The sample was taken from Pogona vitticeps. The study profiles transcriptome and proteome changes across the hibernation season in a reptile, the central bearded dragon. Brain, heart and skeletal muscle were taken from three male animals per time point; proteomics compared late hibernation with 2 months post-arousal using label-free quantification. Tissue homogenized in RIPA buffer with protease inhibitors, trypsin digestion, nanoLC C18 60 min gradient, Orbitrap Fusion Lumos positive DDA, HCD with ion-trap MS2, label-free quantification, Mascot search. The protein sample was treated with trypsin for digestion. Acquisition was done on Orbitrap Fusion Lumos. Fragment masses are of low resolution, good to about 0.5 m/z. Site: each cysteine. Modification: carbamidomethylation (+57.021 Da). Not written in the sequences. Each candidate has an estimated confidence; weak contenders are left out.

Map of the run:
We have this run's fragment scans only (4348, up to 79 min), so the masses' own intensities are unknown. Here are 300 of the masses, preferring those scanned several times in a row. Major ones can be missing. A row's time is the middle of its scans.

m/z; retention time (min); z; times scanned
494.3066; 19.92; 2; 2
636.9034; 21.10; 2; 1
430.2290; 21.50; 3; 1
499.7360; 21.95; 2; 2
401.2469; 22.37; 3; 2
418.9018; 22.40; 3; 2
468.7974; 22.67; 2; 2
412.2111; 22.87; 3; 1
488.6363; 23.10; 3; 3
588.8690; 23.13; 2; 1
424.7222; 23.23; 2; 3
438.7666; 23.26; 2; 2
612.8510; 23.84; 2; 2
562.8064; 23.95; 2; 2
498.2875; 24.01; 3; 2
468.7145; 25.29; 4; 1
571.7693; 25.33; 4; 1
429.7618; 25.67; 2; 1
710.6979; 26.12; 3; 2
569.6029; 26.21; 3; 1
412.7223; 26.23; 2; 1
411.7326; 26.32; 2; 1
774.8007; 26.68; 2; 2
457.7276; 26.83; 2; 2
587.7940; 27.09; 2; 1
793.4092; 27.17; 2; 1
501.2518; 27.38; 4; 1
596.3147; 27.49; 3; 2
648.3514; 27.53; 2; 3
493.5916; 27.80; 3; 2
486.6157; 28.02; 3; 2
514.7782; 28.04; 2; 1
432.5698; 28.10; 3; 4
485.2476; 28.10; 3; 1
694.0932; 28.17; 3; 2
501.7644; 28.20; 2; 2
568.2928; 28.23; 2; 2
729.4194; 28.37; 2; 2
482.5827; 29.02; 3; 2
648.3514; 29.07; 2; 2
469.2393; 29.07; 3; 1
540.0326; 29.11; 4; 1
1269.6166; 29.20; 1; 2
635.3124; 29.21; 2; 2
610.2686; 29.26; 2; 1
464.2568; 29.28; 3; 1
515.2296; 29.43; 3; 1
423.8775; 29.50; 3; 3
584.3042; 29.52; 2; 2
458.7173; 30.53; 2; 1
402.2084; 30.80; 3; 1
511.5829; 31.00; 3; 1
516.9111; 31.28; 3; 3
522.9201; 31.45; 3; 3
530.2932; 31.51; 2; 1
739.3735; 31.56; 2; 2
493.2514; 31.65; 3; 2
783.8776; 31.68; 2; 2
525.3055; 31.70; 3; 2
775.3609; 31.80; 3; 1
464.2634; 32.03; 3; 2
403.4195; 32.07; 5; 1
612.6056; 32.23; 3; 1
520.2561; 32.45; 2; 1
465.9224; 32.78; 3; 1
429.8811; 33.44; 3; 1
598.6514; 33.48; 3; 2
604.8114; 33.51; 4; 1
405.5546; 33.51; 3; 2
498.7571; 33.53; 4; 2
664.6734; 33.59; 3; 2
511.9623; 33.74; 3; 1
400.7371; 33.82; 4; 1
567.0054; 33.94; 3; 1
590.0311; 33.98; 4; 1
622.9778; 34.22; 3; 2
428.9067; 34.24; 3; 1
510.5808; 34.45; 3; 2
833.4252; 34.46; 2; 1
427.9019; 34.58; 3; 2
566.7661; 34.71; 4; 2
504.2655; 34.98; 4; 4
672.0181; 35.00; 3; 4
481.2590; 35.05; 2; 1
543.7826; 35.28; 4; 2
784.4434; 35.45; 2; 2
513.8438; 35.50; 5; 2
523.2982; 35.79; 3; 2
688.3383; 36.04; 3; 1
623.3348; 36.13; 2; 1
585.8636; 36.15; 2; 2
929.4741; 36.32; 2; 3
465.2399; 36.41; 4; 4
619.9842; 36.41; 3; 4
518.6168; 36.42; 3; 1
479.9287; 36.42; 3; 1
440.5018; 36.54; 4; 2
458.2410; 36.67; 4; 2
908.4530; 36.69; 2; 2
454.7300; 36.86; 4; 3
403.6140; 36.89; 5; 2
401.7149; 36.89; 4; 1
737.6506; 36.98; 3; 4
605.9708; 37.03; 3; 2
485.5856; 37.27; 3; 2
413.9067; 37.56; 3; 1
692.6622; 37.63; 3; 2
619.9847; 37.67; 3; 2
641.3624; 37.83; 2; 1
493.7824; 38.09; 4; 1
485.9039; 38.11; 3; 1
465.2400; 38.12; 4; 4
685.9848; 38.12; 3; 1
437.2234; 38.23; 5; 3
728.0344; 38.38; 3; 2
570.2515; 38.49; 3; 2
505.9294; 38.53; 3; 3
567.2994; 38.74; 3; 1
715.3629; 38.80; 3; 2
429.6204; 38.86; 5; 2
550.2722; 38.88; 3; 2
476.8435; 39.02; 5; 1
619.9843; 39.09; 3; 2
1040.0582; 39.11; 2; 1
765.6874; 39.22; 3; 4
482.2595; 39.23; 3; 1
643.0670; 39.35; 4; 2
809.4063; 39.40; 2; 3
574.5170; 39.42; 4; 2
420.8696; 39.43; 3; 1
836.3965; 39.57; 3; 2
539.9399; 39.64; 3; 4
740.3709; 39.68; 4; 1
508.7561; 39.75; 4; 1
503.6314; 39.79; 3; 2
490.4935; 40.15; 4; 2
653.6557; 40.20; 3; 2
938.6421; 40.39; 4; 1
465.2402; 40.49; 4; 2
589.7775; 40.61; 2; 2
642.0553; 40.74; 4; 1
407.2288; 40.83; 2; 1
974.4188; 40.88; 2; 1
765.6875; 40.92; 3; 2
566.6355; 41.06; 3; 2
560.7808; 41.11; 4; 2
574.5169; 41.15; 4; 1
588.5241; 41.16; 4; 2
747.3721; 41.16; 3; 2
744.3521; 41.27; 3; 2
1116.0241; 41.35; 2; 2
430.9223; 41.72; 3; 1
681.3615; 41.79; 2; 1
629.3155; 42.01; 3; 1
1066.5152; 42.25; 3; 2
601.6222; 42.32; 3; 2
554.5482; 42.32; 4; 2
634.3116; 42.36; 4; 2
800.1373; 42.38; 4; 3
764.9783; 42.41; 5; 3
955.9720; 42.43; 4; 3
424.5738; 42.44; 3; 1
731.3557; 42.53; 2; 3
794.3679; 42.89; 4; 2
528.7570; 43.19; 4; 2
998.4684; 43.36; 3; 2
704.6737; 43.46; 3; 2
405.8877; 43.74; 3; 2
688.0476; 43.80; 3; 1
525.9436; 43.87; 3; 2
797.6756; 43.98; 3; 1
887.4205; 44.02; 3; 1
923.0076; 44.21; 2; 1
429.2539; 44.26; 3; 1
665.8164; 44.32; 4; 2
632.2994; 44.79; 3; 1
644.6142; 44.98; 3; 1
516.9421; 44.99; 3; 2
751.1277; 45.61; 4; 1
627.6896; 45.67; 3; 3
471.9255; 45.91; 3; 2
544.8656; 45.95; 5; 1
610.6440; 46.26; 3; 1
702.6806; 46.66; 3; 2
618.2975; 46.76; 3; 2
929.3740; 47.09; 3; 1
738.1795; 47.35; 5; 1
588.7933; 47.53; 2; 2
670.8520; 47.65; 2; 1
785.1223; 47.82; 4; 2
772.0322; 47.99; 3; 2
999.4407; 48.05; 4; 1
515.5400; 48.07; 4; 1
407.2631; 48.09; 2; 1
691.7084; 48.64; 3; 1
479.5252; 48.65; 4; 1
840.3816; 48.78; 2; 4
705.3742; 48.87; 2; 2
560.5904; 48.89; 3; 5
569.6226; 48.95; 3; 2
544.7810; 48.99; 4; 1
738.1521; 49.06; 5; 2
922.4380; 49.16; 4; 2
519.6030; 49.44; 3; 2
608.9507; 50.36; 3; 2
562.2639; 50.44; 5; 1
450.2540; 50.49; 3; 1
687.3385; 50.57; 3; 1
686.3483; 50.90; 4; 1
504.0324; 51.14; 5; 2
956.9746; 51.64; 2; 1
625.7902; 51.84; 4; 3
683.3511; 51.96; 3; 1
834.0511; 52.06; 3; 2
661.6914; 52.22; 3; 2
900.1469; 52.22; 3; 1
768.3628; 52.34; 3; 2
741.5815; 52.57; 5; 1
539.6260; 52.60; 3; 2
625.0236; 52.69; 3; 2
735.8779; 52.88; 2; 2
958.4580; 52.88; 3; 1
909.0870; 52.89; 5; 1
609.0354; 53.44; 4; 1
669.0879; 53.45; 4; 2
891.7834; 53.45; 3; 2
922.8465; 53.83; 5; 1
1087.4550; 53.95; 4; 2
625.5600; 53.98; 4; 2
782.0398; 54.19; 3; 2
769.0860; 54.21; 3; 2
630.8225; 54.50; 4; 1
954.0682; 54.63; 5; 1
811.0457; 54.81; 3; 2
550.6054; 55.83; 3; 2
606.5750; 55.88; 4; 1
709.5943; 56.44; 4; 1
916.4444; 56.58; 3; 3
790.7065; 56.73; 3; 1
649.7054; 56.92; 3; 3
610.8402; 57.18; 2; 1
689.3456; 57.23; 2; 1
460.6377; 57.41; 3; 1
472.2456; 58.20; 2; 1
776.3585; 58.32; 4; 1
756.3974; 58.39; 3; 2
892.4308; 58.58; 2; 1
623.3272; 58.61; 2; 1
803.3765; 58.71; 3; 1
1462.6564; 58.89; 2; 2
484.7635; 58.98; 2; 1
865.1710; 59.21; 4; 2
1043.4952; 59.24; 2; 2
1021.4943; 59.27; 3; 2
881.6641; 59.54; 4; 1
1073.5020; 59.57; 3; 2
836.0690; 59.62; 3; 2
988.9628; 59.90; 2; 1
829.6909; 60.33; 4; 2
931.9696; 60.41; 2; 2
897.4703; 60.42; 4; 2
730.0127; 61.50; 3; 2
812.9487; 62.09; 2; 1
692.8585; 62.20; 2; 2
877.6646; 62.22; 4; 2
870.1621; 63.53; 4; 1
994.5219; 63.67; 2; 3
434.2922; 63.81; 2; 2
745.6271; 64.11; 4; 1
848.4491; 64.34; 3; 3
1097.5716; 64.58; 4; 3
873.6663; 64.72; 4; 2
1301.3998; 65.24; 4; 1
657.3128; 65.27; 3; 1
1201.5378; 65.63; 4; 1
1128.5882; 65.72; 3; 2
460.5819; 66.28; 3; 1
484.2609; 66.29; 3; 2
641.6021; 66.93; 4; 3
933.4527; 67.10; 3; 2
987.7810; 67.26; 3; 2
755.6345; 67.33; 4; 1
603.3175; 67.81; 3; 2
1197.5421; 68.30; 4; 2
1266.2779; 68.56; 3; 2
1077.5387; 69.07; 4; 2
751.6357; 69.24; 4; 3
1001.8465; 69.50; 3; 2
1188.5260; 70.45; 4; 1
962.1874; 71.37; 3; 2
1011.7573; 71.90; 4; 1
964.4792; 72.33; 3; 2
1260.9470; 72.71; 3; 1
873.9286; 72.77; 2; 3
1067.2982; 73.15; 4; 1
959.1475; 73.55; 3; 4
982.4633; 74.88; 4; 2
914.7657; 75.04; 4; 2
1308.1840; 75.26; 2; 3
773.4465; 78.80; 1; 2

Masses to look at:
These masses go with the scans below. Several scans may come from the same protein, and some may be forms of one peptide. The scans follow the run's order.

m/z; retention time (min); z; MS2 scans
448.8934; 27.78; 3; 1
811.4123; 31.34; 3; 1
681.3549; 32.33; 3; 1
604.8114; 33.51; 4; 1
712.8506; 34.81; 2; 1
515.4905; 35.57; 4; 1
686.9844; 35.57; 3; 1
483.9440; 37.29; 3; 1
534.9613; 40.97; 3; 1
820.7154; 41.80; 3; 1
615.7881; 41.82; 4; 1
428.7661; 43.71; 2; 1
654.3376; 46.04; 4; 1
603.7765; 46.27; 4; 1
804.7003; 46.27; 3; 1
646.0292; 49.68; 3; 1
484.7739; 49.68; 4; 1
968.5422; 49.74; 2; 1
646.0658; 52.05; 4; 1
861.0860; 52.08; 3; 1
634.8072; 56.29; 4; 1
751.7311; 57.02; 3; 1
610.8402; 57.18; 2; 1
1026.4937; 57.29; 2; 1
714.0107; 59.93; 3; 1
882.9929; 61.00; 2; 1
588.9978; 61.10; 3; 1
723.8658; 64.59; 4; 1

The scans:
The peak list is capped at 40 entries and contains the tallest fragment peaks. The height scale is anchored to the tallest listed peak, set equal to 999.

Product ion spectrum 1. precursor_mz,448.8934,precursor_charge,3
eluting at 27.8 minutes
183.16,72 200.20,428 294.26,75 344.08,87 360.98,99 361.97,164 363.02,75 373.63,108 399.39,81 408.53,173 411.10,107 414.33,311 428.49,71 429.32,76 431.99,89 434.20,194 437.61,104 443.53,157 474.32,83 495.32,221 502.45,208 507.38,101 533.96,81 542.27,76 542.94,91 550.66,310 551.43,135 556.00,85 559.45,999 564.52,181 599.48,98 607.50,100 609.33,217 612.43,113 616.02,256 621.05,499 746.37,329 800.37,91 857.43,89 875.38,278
Peak annotations: 294.26: y2, 495.32: y4, 609.33: y5, 746.37: y6, 875.38: y7, 502.45: y8++, 559.45: y9++, 616.02: y10++, 411.10: y10+++, 857.43: y7-H2O, 429.32: y7-H2O++, 200.20: a2, 373.63: y6++ or y9+++
Peptide matches:
  NINKEHNSNFK, near certain, 99%

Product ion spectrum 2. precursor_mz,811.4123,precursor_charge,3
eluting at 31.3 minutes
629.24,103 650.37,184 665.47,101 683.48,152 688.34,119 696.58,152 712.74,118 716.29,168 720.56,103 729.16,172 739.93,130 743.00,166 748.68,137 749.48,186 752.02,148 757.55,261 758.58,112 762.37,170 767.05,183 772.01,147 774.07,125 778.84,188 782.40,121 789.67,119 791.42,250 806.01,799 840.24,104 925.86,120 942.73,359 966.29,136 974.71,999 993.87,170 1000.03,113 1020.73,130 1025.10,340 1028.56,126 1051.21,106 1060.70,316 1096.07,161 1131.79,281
Peak annotations: 665.47: y5, 840.24: y15++, 925.86: y17++, 974.71: y18++, 1025.10: y19++, 1060.70: y20++, 1096.07: y21++, 1131.79: y22++, 683.48: b8
Peptide matches:
  AVAAATPTASEQQSSNGPVKKSM(+15.99)R, very likely, 90%

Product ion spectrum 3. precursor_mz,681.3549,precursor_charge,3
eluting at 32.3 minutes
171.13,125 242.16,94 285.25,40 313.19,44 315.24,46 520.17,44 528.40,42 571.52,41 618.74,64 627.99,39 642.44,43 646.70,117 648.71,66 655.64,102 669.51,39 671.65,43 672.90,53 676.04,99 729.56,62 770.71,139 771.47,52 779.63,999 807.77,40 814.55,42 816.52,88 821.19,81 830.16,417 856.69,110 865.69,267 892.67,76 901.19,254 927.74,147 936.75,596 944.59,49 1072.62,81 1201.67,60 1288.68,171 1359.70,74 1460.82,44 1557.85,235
Relative to scan 2, the neutral mass is about 390.17 Da lighter. Shifted by that mass, divided by the ion's charge: scan 2's y18++ to 779.63 (y15++ here), y19++ to 830.16 (y16++ here), y20++ to 865.69 (y17++ here), y21++ to 901.19 (y18++ here), y22++ to 936.75 (y19++ here).
Peak annotations: 528.40: y5, 642.44: y6, 729.56: y7, 816.52: y8, 944.59: y9, 1072.62: y10, 1201.67: y11, 1288.68: y12, 1359.70: y13, 1460.82: y14, 1557.85: y15, 779.63: y15++, 520.17: y15+++, 830.16: y16++, 865.69: y17++, 901.19: y18++, 936.75: y19++, 171.13: b2, 242.16: b3, 313.19: b4, 770.71: y15-H2O++, 821.19: y16-H2O++, 856.69: y17-H2O++, 927.74: y19-H2O++, 285.25: a4
Peptide matches:
  AVAAATPTASEQQSSNGPVKK, near certain, 99%

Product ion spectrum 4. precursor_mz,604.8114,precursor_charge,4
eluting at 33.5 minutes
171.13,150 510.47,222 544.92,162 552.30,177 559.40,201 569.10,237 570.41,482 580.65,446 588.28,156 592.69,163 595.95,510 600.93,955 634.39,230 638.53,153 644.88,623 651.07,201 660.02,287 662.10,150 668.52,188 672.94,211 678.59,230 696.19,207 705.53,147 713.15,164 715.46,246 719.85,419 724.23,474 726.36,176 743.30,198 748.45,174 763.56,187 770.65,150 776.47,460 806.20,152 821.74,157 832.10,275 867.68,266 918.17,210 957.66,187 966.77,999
Against scan 2, the neutral mass is about 16.00 Da lighter. Moved by the same mass, divided by the ion's charge: scan 2's y15++ to 832.10, y17++ to 918.17, y18++ to 966.77.
Peak annotations: 748.45: y6, 552.30: y10++, 595.95: y11++, 660.02: y12++, 724.23: y13++, 832.10: y15++, 867.68: y16++, 918.17: y17++, 966.77: y18++, 644.88: y18+++, 678.59: y19+++, 171.13: b2, 651.07: y12-H2O++, 957.66: y18-H2O++
Peptide matches:
  AVAAATPTASEQQSSNGPVKKSMR, very likely, 90%

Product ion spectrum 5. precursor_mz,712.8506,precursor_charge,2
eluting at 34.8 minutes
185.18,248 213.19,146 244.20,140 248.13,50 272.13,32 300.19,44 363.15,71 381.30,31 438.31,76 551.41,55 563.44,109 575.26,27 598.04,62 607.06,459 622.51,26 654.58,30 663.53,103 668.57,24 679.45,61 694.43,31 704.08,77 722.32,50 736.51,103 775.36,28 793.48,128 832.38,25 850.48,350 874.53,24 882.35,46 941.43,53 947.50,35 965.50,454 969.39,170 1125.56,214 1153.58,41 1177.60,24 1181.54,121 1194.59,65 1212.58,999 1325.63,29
Peak annotations: 244.20: y2, 381.30: y3, 438.31: y4, 551.41: y5, 622.51: y6, 679.45: y7, 736.51: y8, 793.48: y9, 850.48: y10, 965.50: y11, 1125.56: y12, 563.44: y12++, 1212.58: y13, 607.06: y13++, 1325.63: y14, 663.53: y14++, 213.19: b2, 300.19: b3, 575.26: b5, 874.53: b10, 1181.54: b13, 832.38: y10-H2O, 947.50: y11-H2O, 1194.59: y13-H2O, 969.39: b11-H2O, 185.18: a2, 272.13: a3, 775.36: a9, 1153.58: a13, 704.08: parent-H2O++
Peptide matches:
  VISCDGGGGALGHPK, near certain, 99%

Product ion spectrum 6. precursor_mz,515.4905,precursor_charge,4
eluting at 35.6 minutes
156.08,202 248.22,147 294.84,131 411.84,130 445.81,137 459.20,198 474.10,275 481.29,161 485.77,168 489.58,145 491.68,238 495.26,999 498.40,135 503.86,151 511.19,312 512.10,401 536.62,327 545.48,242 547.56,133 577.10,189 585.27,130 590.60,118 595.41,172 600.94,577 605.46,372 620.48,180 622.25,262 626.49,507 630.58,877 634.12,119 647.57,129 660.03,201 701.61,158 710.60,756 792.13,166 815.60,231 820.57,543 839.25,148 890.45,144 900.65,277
Peak annotations: 156.08: y1, 481.29: y7++, 545.48: y8++, 630.58: y10++, 710.60: y11++, 474.10: y11+++, 792.13: y12++, 820.57: y13++, 547.56: y13+++, 900.65: y14++, 600.94: y14+++, 485.77: b9++, 815.60: b14++, 459.20: b5-H2O, 622.25: b6-H2O, 839.25: b8-H2O, 511.19: parent-H2O++++
Peptide matches:
  TGTCGYCGLQFKQKHHH, near certain, 99%

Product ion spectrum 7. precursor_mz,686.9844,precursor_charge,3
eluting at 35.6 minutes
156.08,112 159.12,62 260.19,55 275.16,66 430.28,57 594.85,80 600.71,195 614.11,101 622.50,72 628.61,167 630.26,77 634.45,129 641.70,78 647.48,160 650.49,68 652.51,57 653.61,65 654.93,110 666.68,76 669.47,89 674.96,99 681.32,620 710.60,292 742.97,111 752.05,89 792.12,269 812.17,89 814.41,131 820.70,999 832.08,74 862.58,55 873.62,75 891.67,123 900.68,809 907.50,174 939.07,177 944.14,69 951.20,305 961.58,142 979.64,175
Same neutral mass as scan 6, in a different charge state and at about the same time. Recurring here: scan 6's y1, y10++, y11++, y12++, y13++, y14++ and y14+++.
Peak annotations: 156.08: y1, 430.28: y3, 814.41: y6, 961.58: y7, 630.26: y10++, 710.60: y11++, 792.12: y12++, 820.70: y13++, 900.68: y14++, 600.71: y14+++, 951.20: y15++, 634.45: y15+++, 979.64: y16++, 653.61: y16+++, 159.12: b2, 260.19: b3, 275.16: y2-H2O, 681.32: parent-H2O+++
Peptide matches:
  TGTCGYCGLQFKQKHHH, near certain, 99%

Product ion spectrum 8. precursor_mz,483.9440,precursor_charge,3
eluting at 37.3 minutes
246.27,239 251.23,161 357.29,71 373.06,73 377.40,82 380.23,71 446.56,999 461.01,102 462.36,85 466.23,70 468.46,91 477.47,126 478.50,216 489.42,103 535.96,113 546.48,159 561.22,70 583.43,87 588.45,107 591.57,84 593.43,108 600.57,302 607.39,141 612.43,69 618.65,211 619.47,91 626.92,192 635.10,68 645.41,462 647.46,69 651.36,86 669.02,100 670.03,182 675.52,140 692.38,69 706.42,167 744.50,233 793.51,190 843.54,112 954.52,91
Peak annotations: 246.27: y2, 489.42: y4, 588.45: y5, 645.41: y6, 744.50: y7, 373.06: y7++, 843.54: y8, 535.96: y10++, 600.57: y11++, 669.02: y12++, 446.56: y12+++, 251.23: b2, 380.23: b3, 607.39: b5, 706.42: b6, 477.47: y9-H2O++, 591.57: y11-H2O++
Peptide matches:
  IHEVQVVGVKDAR, near certain, 99%

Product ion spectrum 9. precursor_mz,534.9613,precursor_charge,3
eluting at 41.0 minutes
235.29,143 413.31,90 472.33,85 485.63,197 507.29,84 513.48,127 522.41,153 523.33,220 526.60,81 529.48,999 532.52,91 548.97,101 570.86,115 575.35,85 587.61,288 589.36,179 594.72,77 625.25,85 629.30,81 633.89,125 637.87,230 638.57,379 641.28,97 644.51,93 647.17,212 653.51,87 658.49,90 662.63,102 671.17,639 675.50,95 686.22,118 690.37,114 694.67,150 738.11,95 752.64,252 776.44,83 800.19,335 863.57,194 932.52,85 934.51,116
Peak annotations: 675.50: y6, 932.52: y8, 587.61: y10++, 637.87: y11++, 694.67: y12++, 738.11: y13++, 671.17: b6
Peptide matches:
  QSITLQQEKESIAK, very likely, 90%

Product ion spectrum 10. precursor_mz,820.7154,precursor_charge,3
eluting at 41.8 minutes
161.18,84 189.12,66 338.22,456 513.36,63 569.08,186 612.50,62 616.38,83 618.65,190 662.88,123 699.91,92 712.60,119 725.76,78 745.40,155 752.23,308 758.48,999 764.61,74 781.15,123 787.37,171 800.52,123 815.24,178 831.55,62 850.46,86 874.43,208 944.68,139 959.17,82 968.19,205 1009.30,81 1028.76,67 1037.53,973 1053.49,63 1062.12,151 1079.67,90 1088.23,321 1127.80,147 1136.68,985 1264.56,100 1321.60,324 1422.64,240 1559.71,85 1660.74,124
Peak annotations: 338.22: y2, 616.38: y4, 745.40: y5, 874.43: y6, 569.08: y8++, 1264.56: y9, 1321.60: y10, 1422.64: y11, 1559.71: y12, 1660.74: y13, 944.68: y15++, 1009.30: y16++, 1088.23: y18++, 725.76: y18+++, 758.48: y19+++, 787.37: y20+++, 189.12: b2, 800.52: b8, 662.88: b13++, 712.60: b14++, 1062.12: b19++, 1028.76: y17-H2O++, 1127.80: y19-H2O++, 752.23: y19-H2O+++, 161.18: a2, 1037.53: y7 or y17++, 1136.68: y19++ or y8
Peptide matches:
  TSPTGEKVTHTGQVYEEYDYR, near certain, 99%

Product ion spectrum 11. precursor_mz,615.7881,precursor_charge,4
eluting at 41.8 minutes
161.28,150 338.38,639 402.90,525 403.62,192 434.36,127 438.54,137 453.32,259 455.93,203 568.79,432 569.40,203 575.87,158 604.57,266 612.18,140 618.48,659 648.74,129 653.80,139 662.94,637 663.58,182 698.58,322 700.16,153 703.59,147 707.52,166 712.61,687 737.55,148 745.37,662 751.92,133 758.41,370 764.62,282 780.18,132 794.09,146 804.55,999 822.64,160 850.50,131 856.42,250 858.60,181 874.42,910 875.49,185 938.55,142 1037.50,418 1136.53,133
Same neutral mass as scan 10, in a different charge state and at about the same time. The peaks in common include scan 10's b13++, b14++, y2, y5, y6, y8++ and y19+++.
Peak annotations: 338.38: y2, 453.32: y3, 745.37: y5, 874.42: y6, 1037.50: y7, 1136.53: y8, 568.79: y8++, 758.41: y19+++, 662.94: b13++, 712.61: b14++, 794.09: b15++, 858.60: b16++, 856.42: y6-H2O, 653.80: b13-H2O++, 703.59: b14-H2O++ or y11-NH3++, 875.49: y6 iso1
Peptide matches:
  TSPTGEKVTHTGQVYEEYDYR, very likely, 90%

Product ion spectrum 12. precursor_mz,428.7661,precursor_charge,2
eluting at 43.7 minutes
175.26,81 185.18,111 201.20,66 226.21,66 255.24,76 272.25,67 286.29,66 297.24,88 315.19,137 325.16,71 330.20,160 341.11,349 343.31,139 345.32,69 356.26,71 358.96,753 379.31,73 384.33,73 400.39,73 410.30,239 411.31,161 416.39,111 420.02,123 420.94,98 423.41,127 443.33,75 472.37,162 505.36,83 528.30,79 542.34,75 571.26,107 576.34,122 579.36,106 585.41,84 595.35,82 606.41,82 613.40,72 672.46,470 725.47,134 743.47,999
Peak annotations: no ion series assigned
Peptide matches: not identified

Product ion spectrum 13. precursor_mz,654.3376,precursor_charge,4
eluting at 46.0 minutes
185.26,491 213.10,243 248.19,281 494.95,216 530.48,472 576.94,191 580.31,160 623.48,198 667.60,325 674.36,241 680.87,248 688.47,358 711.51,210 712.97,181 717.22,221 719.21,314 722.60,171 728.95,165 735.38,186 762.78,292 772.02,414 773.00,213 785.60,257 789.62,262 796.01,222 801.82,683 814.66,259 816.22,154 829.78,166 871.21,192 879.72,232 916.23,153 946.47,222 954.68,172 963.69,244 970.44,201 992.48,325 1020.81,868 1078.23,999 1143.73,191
Peak annotations: 248.19: y2, 719.21: y6, 946.47: y8, 717.22: y12++, 814.66: y14++, 871.21: y15++, 963.69: y18++, 992.48: y19++, 1020.81: y20++, 680.87: y20+++, 1078.23: y21++, 801.82: y23+++, 213.10: b2, 954.68: y18-H2O++, 185.26: a2
Peptide matches:
  VISCDGGGGALGHPKVYINLDKDTK, near certain, 99%

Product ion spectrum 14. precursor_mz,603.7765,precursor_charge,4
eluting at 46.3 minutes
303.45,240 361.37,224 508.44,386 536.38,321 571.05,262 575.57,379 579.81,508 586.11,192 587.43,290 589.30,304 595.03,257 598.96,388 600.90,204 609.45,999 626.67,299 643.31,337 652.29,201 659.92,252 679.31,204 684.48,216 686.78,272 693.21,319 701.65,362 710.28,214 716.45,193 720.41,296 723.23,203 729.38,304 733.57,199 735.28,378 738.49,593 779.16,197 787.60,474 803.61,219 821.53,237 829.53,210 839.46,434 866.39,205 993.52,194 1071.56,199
Peak annotations: 361.37: y2, 508.44: y3, 609.45: y4, 738.49: y5, 839.46: y6, 821.53: b7, 1071.56: b9, 536.38: b9++, 579.81: b10++, 701.65: b12++, 787.60: b14++, 720.41: y5-H2O, 993.52: y8-H2O, 803.61: b7-H2O, 571.05: b10-H2O++
Peptide matches:
  KIAEHNQSYSQDGDTETFWR, near certain, 99%

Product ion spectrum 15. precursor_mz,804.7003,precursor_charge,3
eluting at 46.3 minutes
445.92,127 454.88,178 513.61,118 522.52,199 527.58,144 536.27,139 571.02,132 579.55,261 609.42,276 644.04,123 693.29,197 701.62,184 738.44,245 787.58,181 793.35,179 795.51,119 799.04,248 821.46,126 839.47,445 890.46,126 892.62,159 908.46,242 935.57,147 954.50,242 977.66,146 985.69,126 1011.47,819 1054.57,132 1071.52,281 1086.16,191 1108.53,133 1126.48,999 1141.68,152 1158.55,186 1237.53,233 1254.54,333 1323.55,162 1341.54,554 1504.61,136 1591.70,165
Same neutral mass as scan 14, in a different charge state and at about the same time. The peaks in common include scan 14's b7, b9, b9++, b12++, y4, y5 and y6.
Peak annotations: 609.42: y4, 738.44: y5, 839.47: y6, 954.50: y7, 1011.47: y8, 1126.48: y9, 1254.54: y10, 1341.54: y11, 1504.61: y12, 1591.70: y13, 1086.16: y18++, 693.29: b6, 821.46: b7, 908.46: b8, 454.88: b8++, 1071.52: b9, 536.27: b9++, 1158.55: b10, 644.04: b11++, 701.62: b12++, 1108.53: y9-H2O, 1237.53: y10-NH3, 1323.55: y11-H2O, 890.46: b8-H2O, 1054.57: b9-NH3, 571.02: b10-H2O++, 787.58: b14++ or y13-H2O++, 799.04: parent-H2O+++
Peptide matches:
  KIAEHNQSYSQDGDTETFWR, near certain, 99%

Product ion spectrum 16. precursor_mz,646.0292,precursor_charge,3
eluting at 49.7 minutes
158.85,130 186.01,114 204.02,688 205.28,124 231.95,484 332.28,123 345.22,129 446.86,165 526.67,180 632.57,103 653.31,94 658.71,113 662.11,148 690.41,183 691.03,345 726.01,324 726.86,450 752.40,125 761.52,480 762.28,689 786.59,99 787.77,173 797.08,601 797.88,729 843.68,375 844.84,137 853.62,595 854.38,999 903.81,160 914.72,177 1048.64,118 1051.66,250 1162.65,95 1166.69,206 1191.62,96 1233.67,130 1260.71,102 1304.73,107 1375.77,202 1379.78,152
Peak annotations: 786.59: y7, 914.72: y8, 1051.66: y9, 526.67: y9++, 1166.69: y10, 662.11: y12++, 1379.78: y13, 690.41: y13++, 726.01: y14++, 761.52: y15++, 797.08: y16++, 853.62: y17++, 1304.73: y12-H2O, 1260.71: b13-H2O, 752.40: b9-H2O or y15-H2O++
Peptide matches:
  MVLAAAGGVDHKQLVDLAK, near certain, 99%

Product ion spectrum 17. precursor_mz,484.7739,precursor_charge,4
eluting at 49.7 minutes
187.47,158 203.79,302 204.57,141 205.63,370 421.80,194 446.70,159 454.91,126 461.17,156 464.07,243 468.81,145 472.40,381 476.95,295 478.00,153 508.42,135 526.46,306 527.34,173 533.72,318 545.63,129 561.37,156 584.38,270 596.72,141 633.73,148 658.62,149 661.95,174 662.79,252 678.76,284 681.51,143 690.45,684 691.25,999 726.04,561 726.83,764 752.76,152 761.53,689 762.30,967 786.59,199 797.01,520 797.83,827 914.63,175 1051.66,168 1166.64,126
The same neutral mass as scan 16, in a different charge state and at about the same time. The peaks in common include that scan's y9, y9++, y10, y12++, y13++, y14++, y15++ and y16++.
Peak annotations: 545.63: y5, 658.62: y6, 786.59: y7, 914.63: y8, 1051.66: y9, 526.46: y9++, 1166.64: y10, 633.73: y11++, 661.95: y12++, 690.45: y13++, 726.04: y14++, 761.53: y15++, 508.42: y15+++, 797.01: y16++, 681.51: y13-H2O++
Peptide matches:
  MVLAAAGGVDHKQLVDLAK, near certain, 99%

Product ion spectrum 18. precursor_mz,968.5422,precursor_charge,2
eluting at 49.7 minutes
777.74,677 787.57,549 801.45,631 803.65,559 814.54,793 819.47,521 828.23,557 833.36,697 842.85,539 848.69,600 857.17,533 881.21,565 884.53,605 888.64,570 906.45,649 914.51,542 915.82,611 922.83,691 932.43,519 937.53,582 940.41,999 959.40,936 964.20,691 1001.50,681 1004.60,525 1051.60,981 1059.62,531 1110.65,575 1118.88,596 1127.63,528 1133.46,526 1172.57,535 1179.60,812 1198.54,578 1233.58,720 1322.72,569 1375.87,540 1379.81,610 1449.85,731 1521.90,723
The same neutral mass as scan 16, at another charge and at about the same time. Recurring here: that scan's y8, y9 and y13.
Peak annotations: 914.51: y8, 1051.60: y9, 1322.72: y12, 1379.81: y13, 1521.90: y15, 959.40: parent-H2O++
Peptide matches:
  MVLAAAGGVDHKQLVDLAK, very likely, 90%

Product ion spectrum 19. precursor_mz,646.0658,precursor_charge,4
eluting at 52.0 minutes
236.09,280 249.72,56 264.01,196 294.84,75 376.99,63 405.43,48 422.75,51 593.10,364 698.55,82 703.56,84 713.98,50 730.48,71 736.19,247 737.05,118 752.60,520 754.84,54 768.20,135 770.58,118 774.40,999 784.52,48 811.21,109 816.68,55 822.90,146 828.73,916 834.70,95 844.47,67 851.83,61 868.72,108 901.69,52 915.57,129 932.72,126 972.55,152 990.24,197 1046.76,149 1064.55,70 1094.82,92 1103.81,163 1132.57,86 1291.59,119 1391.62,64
Peak annotations: 752.60: y6, 376.99: y6++, 915.57: y7, 972.55: y8, 1132.57: y9, 1391.62: y12, 811.21: y14++, 868.72: y15++, 932.72: y16++, 990.24: y17++, 1046.76: y18++, 1103.81: y19++, 736.19: y19+++, 405.43: y3-NH3, 1094.82: y19-H2O++
Peptide matches:
  VYINLDKDTKTGTCGYCGLQFK, near certain, 99%

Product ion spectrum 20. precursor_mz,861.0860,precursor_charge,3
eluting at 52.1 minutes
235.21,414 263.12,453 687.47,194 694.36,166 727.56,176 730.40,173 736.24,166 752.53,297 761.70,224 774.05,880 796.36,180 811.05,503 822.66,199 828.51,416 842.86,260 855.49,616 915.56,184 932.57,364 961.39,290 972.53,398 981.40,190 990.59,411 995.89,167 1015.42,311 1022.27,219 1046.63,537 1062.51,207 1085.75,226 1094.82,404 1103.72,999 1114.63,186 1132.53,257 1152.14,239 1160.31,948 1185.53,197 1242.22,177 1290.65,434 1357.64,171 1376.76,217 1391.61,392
The same neutral mass as scan 19, at another charge and at about the same time. Shared peaks include that scan's y8, y9, y12, y14++, y16++, y18++, y19++ and y19+++.
Peak annotations: 752.53: y6, 972.53: y8, 1132.53: y9, 1290.65: y11, 1391.61: y12, 811.05: y14++, 932.57: y16++, 1046.63: y18++, 1103.72: y19++, 736.24: y19+++, 1160.31: y20++, 774.05: y20+++, 263.12: b2, 961.39: b8, 1062.51: b9, 995.89: b17++, 1114.63: y9-H2O, 687.47: y12-H2O++, 796.36: b14-H2O++, 235.21: a2, 828.51: b7-H2O or y21+++, 915.56: y7 or b16++, 855.49: parent-H2O+++
Peptide matches:
  VYINLDKDTKTGTCGYCGLQFK, near certain, 99%

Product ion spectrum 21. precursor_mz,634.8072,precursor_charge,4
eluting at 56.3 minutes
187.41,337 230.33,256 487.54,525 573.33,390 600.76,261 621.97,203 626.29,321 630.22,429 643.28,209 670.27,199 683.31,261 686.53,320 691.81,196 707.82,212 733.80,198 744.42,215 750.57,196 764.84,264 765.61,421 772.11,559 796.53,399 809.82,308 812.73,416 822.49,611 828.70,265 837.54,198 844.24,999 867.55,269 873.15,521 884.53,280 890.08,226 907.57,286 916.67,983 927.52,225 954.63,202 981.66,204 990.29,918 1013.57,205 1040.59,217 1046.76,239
Peak annotations: 487.54: y5, 600.76: y6, 884.53: y8, 1013.57: y9, 626.29: y11++, 822.49: y14++, 873.15: y15++, 916.67: y16++, 990.29: y17++, 1046.76: y18++, 812.73: y21+++, 230.33: b2, 907.57: y16-H2O++, 764.84: b20+++ or y13++
Peptide matches:
  TQNTLFSTDYNTHEFHLPSGVK, near certain, 99%

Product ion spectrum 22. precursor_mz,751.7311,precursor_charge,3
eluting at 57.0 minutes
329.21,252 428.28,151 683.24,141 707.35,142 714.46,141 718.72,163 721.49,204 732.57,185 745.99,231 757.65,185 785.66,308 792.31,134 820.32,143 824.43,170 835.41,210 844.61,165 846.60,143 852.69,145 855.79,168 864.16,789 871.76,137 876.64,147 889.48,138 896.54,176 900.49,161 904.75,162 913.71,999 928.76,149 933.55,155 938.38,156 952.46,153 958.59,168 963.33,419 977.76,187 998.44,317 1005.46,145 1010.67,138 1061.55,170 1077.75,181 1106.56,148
Peak annotations: 721.49: y5, 933.55: y7, 757.65: y12++, 785.66: y13++, 835.41: y14++, 864.16: y15++, 913.71: y16++, 963.33: y17++, 998.44: y18++, 329.21: b3, 428.28: b4, 683.24: b7, 896.54: b17-H2O++, 745.99: parent-H2O+++
Peptide matches:
  CPAVVGVGPIEQLPDYNRIR, very likely, 90%

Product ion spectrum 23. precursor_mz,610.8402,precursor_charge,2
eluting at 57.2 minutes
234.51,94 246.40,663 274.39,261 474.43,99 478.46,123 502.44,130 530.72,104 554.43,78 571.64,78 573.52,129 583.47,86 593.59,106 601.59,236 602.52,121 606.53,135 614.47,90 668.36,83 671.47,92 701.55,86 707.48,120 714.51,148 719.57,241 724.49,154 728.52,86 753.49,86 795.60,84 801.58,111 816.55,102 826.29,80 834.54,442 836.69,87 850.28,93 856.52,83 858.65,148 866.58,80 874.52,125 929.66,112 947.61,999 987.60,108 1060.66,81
Peak annotations: 234.51: y2, 478.46: y4, 606.53: y5, 719.57: y6, 834.54: y7, 947.61: y8, 1060.66: y9, 274.39: b2, 502.44: b4, 874.52: b7, 987.60: b8, 701.55: y6-H2O, 816.55: y7-H2O, 929.66: y8-H2O, 856.52: b7-H2O, 246.40: a2, 474.43: a4 or y8++
Peptide matches:
  CILDLKMLSK, near certain, 99%

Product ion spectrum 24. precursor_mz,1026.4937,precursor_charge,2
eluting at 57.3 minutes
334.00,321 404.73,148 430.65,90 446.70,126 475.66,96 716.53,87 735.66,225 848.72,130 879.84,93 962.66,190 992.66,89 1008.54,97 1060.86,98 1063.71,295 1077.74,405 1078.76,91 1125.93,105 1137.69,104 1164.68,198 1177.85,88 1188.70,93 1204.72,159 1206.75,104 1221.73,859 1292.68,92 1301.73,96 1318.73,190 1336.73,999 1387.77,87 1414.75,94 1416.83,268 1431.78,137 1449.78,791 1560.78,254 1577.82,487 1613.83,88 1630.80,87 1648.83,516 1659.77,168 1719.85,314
Peak annotations: 446.70: y4, 735.66: y6, 848.72: y7, 962.66: y8, 1063.71: y9, 1164.68: y10, 1221.73: y11, 1336.73: y12, 1449.78: y13, 1577.82: y14, 1648.83: y15, 1719.85: y16, 475.66: b5, 716.53: b7, 1204.72: b12, 1318.73: y12-H2O, 1431.78: y13-H2O, 1560.78: y14-NH3, 1630.80: y15-H2O
Peptide matches:
  NAFAAQLDGTTNICETIGR, near certain, 99%

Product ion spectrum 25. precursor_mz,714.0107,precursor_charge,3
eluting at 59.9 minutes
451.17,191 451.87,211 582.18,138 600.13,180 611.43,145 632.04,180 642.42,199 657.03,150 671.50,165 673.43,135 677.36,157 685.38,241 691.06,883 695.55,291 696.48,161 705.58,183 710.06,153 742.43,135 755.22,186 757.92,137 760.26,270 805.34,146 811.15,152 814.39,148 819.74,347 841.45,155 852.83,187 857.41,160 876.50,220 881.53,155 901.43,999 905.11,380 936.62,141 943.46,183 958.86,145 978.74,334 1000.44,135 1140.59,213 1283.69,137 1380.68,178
Peak annotations: 901.43: y7, 451.17: y7++, 1000.44: y8, 1283.69: y10, 642.42: y10++, 1380.68: y11, 691.06: y11++, 755.22: y12++, 819.74: y13++, 876.50: y14++, 905.11: y15++, 978.74: y16++, 760.26: b7, 857.41: b8, 1140.59: b10, 742.43: b7-H2O, 611.43: b11-H2O++
Peptide matches:
  SPFGLEEPPWVPDKECPR, near certain, 99%

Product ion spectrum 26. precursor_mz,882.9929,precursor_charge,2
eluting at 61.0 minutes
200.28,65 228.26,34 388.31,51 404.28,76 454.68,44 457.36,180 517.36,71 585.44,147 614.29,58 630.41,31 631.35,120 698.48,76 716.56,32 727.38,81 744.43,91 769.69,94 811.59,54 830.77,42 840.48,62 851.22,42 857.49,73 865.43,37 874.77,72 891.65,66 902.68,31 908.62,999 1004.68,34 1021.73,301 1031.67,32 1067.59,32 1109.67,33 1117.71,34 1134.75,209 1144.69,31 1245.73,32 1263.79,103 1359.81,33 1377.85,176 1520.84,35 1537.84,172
Peak annotations: 457.36: y4, 585.44: y5, 698.48: y6, 811.59: y7, 908.62: y8, 1021.73: y9, 1134.75: y10, 1263.79: y11, 1377.85: y12, 1537.84: y13, 769.69: y13++, 228.26: b2, 388.31: b3, 631.35: b5, 744.43: b6, 857.49: b7, 1067.59: b9, 891.65: y8-NH3, 1004.68: y9-NH3, 1117.71: y10-NH3, 1245.73: y11-H2O, 1359.81: y12-H2O, 1520.84: y13-NH3, 614.29: b5-NH3, 727.38: b6-NH3, 840.48: b7-NH3, 200.28: a2
Peptide matches:
  NICNELLPLIKPQGR, near certain, 99%

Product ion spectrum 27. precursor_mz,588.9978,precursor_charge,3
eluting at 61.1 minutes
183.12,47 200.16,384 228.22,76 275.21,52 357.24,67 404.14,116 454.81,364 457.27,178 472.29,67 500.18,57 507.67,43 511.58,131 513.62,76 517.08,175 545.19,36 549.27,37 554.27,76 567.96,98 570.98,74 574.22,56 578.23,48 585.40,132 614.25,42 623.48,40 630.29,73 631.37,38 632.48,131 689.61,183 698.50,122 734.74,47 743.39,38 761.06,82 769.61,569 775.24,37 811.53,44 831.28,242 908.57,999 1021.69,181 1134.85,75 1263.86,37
Same neutral mass as scan 26, at another charge and at about the same time. The peaks in common include that scan's y5, y6, y7, y8, y9, y10, y11 and y13++.
Peak annotations: 457.27: y4, 585.40: y5, 698.50: y6, 811.53: y7, 908.57: y8, 454.81: y8++, 1021.69: y9, 511.58: y9++, 1134.85: y10, 567.96: y10++, 1263.86: y11, 632.48: y11++, 689.61: y12++, 769.61: y13++, 228.22: b2, 623.48: y11-H2O++, 614.25: b5-NH3, 200.16: a2
Peptide matches:
  NICNELLPLIKPQGR, near certain, 99%

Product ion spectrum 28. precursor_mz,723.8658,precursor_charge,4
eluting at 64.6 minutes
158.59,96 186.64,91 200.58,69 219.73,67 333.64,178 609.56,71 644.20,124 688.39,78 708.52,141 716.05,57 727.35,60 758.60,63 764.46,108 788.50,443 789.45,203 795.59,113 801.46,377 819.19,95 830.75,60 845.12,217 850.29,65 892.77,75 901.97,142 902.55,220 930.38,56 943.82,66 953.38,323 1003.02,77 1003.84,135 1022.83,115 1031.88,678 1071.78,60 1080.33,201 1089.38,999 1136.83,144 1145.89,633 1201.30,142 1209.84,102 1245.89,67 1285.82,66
Peak annotations: 609.56: y5, 644.20: y11++, 708.52: y12++, 788.50: y13++, 845.12: y14++, 1003.02: y17++, 1031.88: y18++, 1089.38: y19++, 1145.89: y20++, 764.46: y20+++, 1209.84: y21++, 830.75: y22+++, 1080.33: y19-H2O++, 1136.83: y20-H2O++, 930.38: b18-H2O++, 901.97: y15++ or b17-H2O++, 1022.83: y18-H2O++ or y18-NH3++
Peptide matches:
  NAFAAQLDGTTNICETIGRHILTYGR, near certain, 99%

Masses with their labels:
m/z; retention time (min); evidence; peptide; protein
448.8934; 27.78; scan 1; NINKEHNSNFK; SGCB
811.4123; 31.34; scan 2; AVAAATPTASEQQSSNGPVKKSM(+15.99)R; SGCB
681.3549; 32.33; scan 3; AVAAATPTASEQQSSNGPVKK; SGCB
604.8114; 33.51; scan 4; AVAAATPTASEQQSSNGPVKKSMR; SGCB
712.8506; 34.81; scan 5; VISCDGGGGALGHPK; NDUFS6
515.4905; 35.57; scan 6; TGTCGYCGLQFKQKHHH; NDUFS6
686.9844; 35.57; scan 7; TGTCGYCGLQFKQKHHH; NDUFS6
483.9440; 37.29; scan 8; IHEVQVVGVKDAR; ACSF2
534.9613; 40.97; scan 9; QSITLQQEKESIAK; ATP5PB
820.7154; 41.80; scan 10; TSPTGEKVTHTGQVYEEYDYR; NDUFS6
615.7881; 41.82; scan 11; TSPTGEKVTHTGQVYEEYDYR; NDUFS6
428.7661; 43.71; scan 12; unknown; -
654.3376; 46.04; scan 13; VISCDGGGGALGHPKVYINLDKDTK; NDUFS6
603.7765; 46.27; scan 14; KIAEHNQSYSQDGDTETFWR; TMPO
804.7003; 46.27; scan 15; KIAEHNQSYSQDGDTETFWR; TMPO
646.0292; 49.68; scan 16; MVLAAAGGVDHKQLVDLAK; UQCRC1
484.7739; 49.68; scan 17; MVLAAAGGVDHKQLVDLAK; UQCRC1
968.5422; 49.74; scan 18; MVLAAAGGVDHKQLVDLAK; UQCRC1
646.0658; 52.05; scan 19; VYINLDKDTKTGTCGYCGLQFK; NDUFS6
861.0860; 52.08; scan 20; VYINLDKDTKTGTCGYCGLQFK; NDUFS6
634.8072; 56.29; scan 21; TQNTLFSTDYNTHEFHLPSGVK; SGCB
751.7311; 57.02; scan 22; CPAVVGVGPIEQLPDYNRIR; UQCRC1
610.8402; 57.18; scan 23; CILDLKMLSK; ATP5PB
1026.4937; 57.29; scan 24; NAFAAQLDGTTNICETIGR; UQCRC1
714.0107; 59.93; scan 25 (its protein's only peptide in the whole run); SPFGLEEPPWVPDKECPR; ZFYVE21 (rests on one peptide)
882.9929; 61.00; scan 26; NICNELLPLIKPQGR; carbonyl reductase (NADPH) (A0A6J0T904)
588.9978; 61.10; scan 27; NICNELLPLIKPQGR; carbonyl reductase (NADPH) (A0A6J0T904)
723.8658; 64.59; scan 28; NAFAAQLDGTTNICETIGRHILTYGR; UQCRC1

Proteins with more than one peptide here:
- Scans 1, 2, 3, 4 and 21: 4 peptides of Beta-sarcoglycan (SGCB, A0A6J0TPS2). These scans cover residues 2-25, 33-43 and 177-198 of its 320 residues.
- Scans 5, 6, 7, 10, 11, 13, 19 and 20: 5 peptides of NADH dehydrogenase [ubiquinone] iron-sulfur protein 6, mitochondrial (NDUFS6, A0A6J0TWA4). These scans cover residues 40-60 and 92-133 of its 133 residues.
- Scans 9 and 23: 2 peptides of ATP synthase subunit b (ATP5PB, A0A6J0SN53). These scans cover residues 223-246 of its 252 residues.
- Scans 16, 17, 18, 22, 24 and 28: 4 peptides of Cytochrome b-c1 complex subunit 1, mitochondrial (UQCRC1, A0A6J0TZD8). These scans cover residues 231-249, 398-423 and 454-473 of its 481 residues.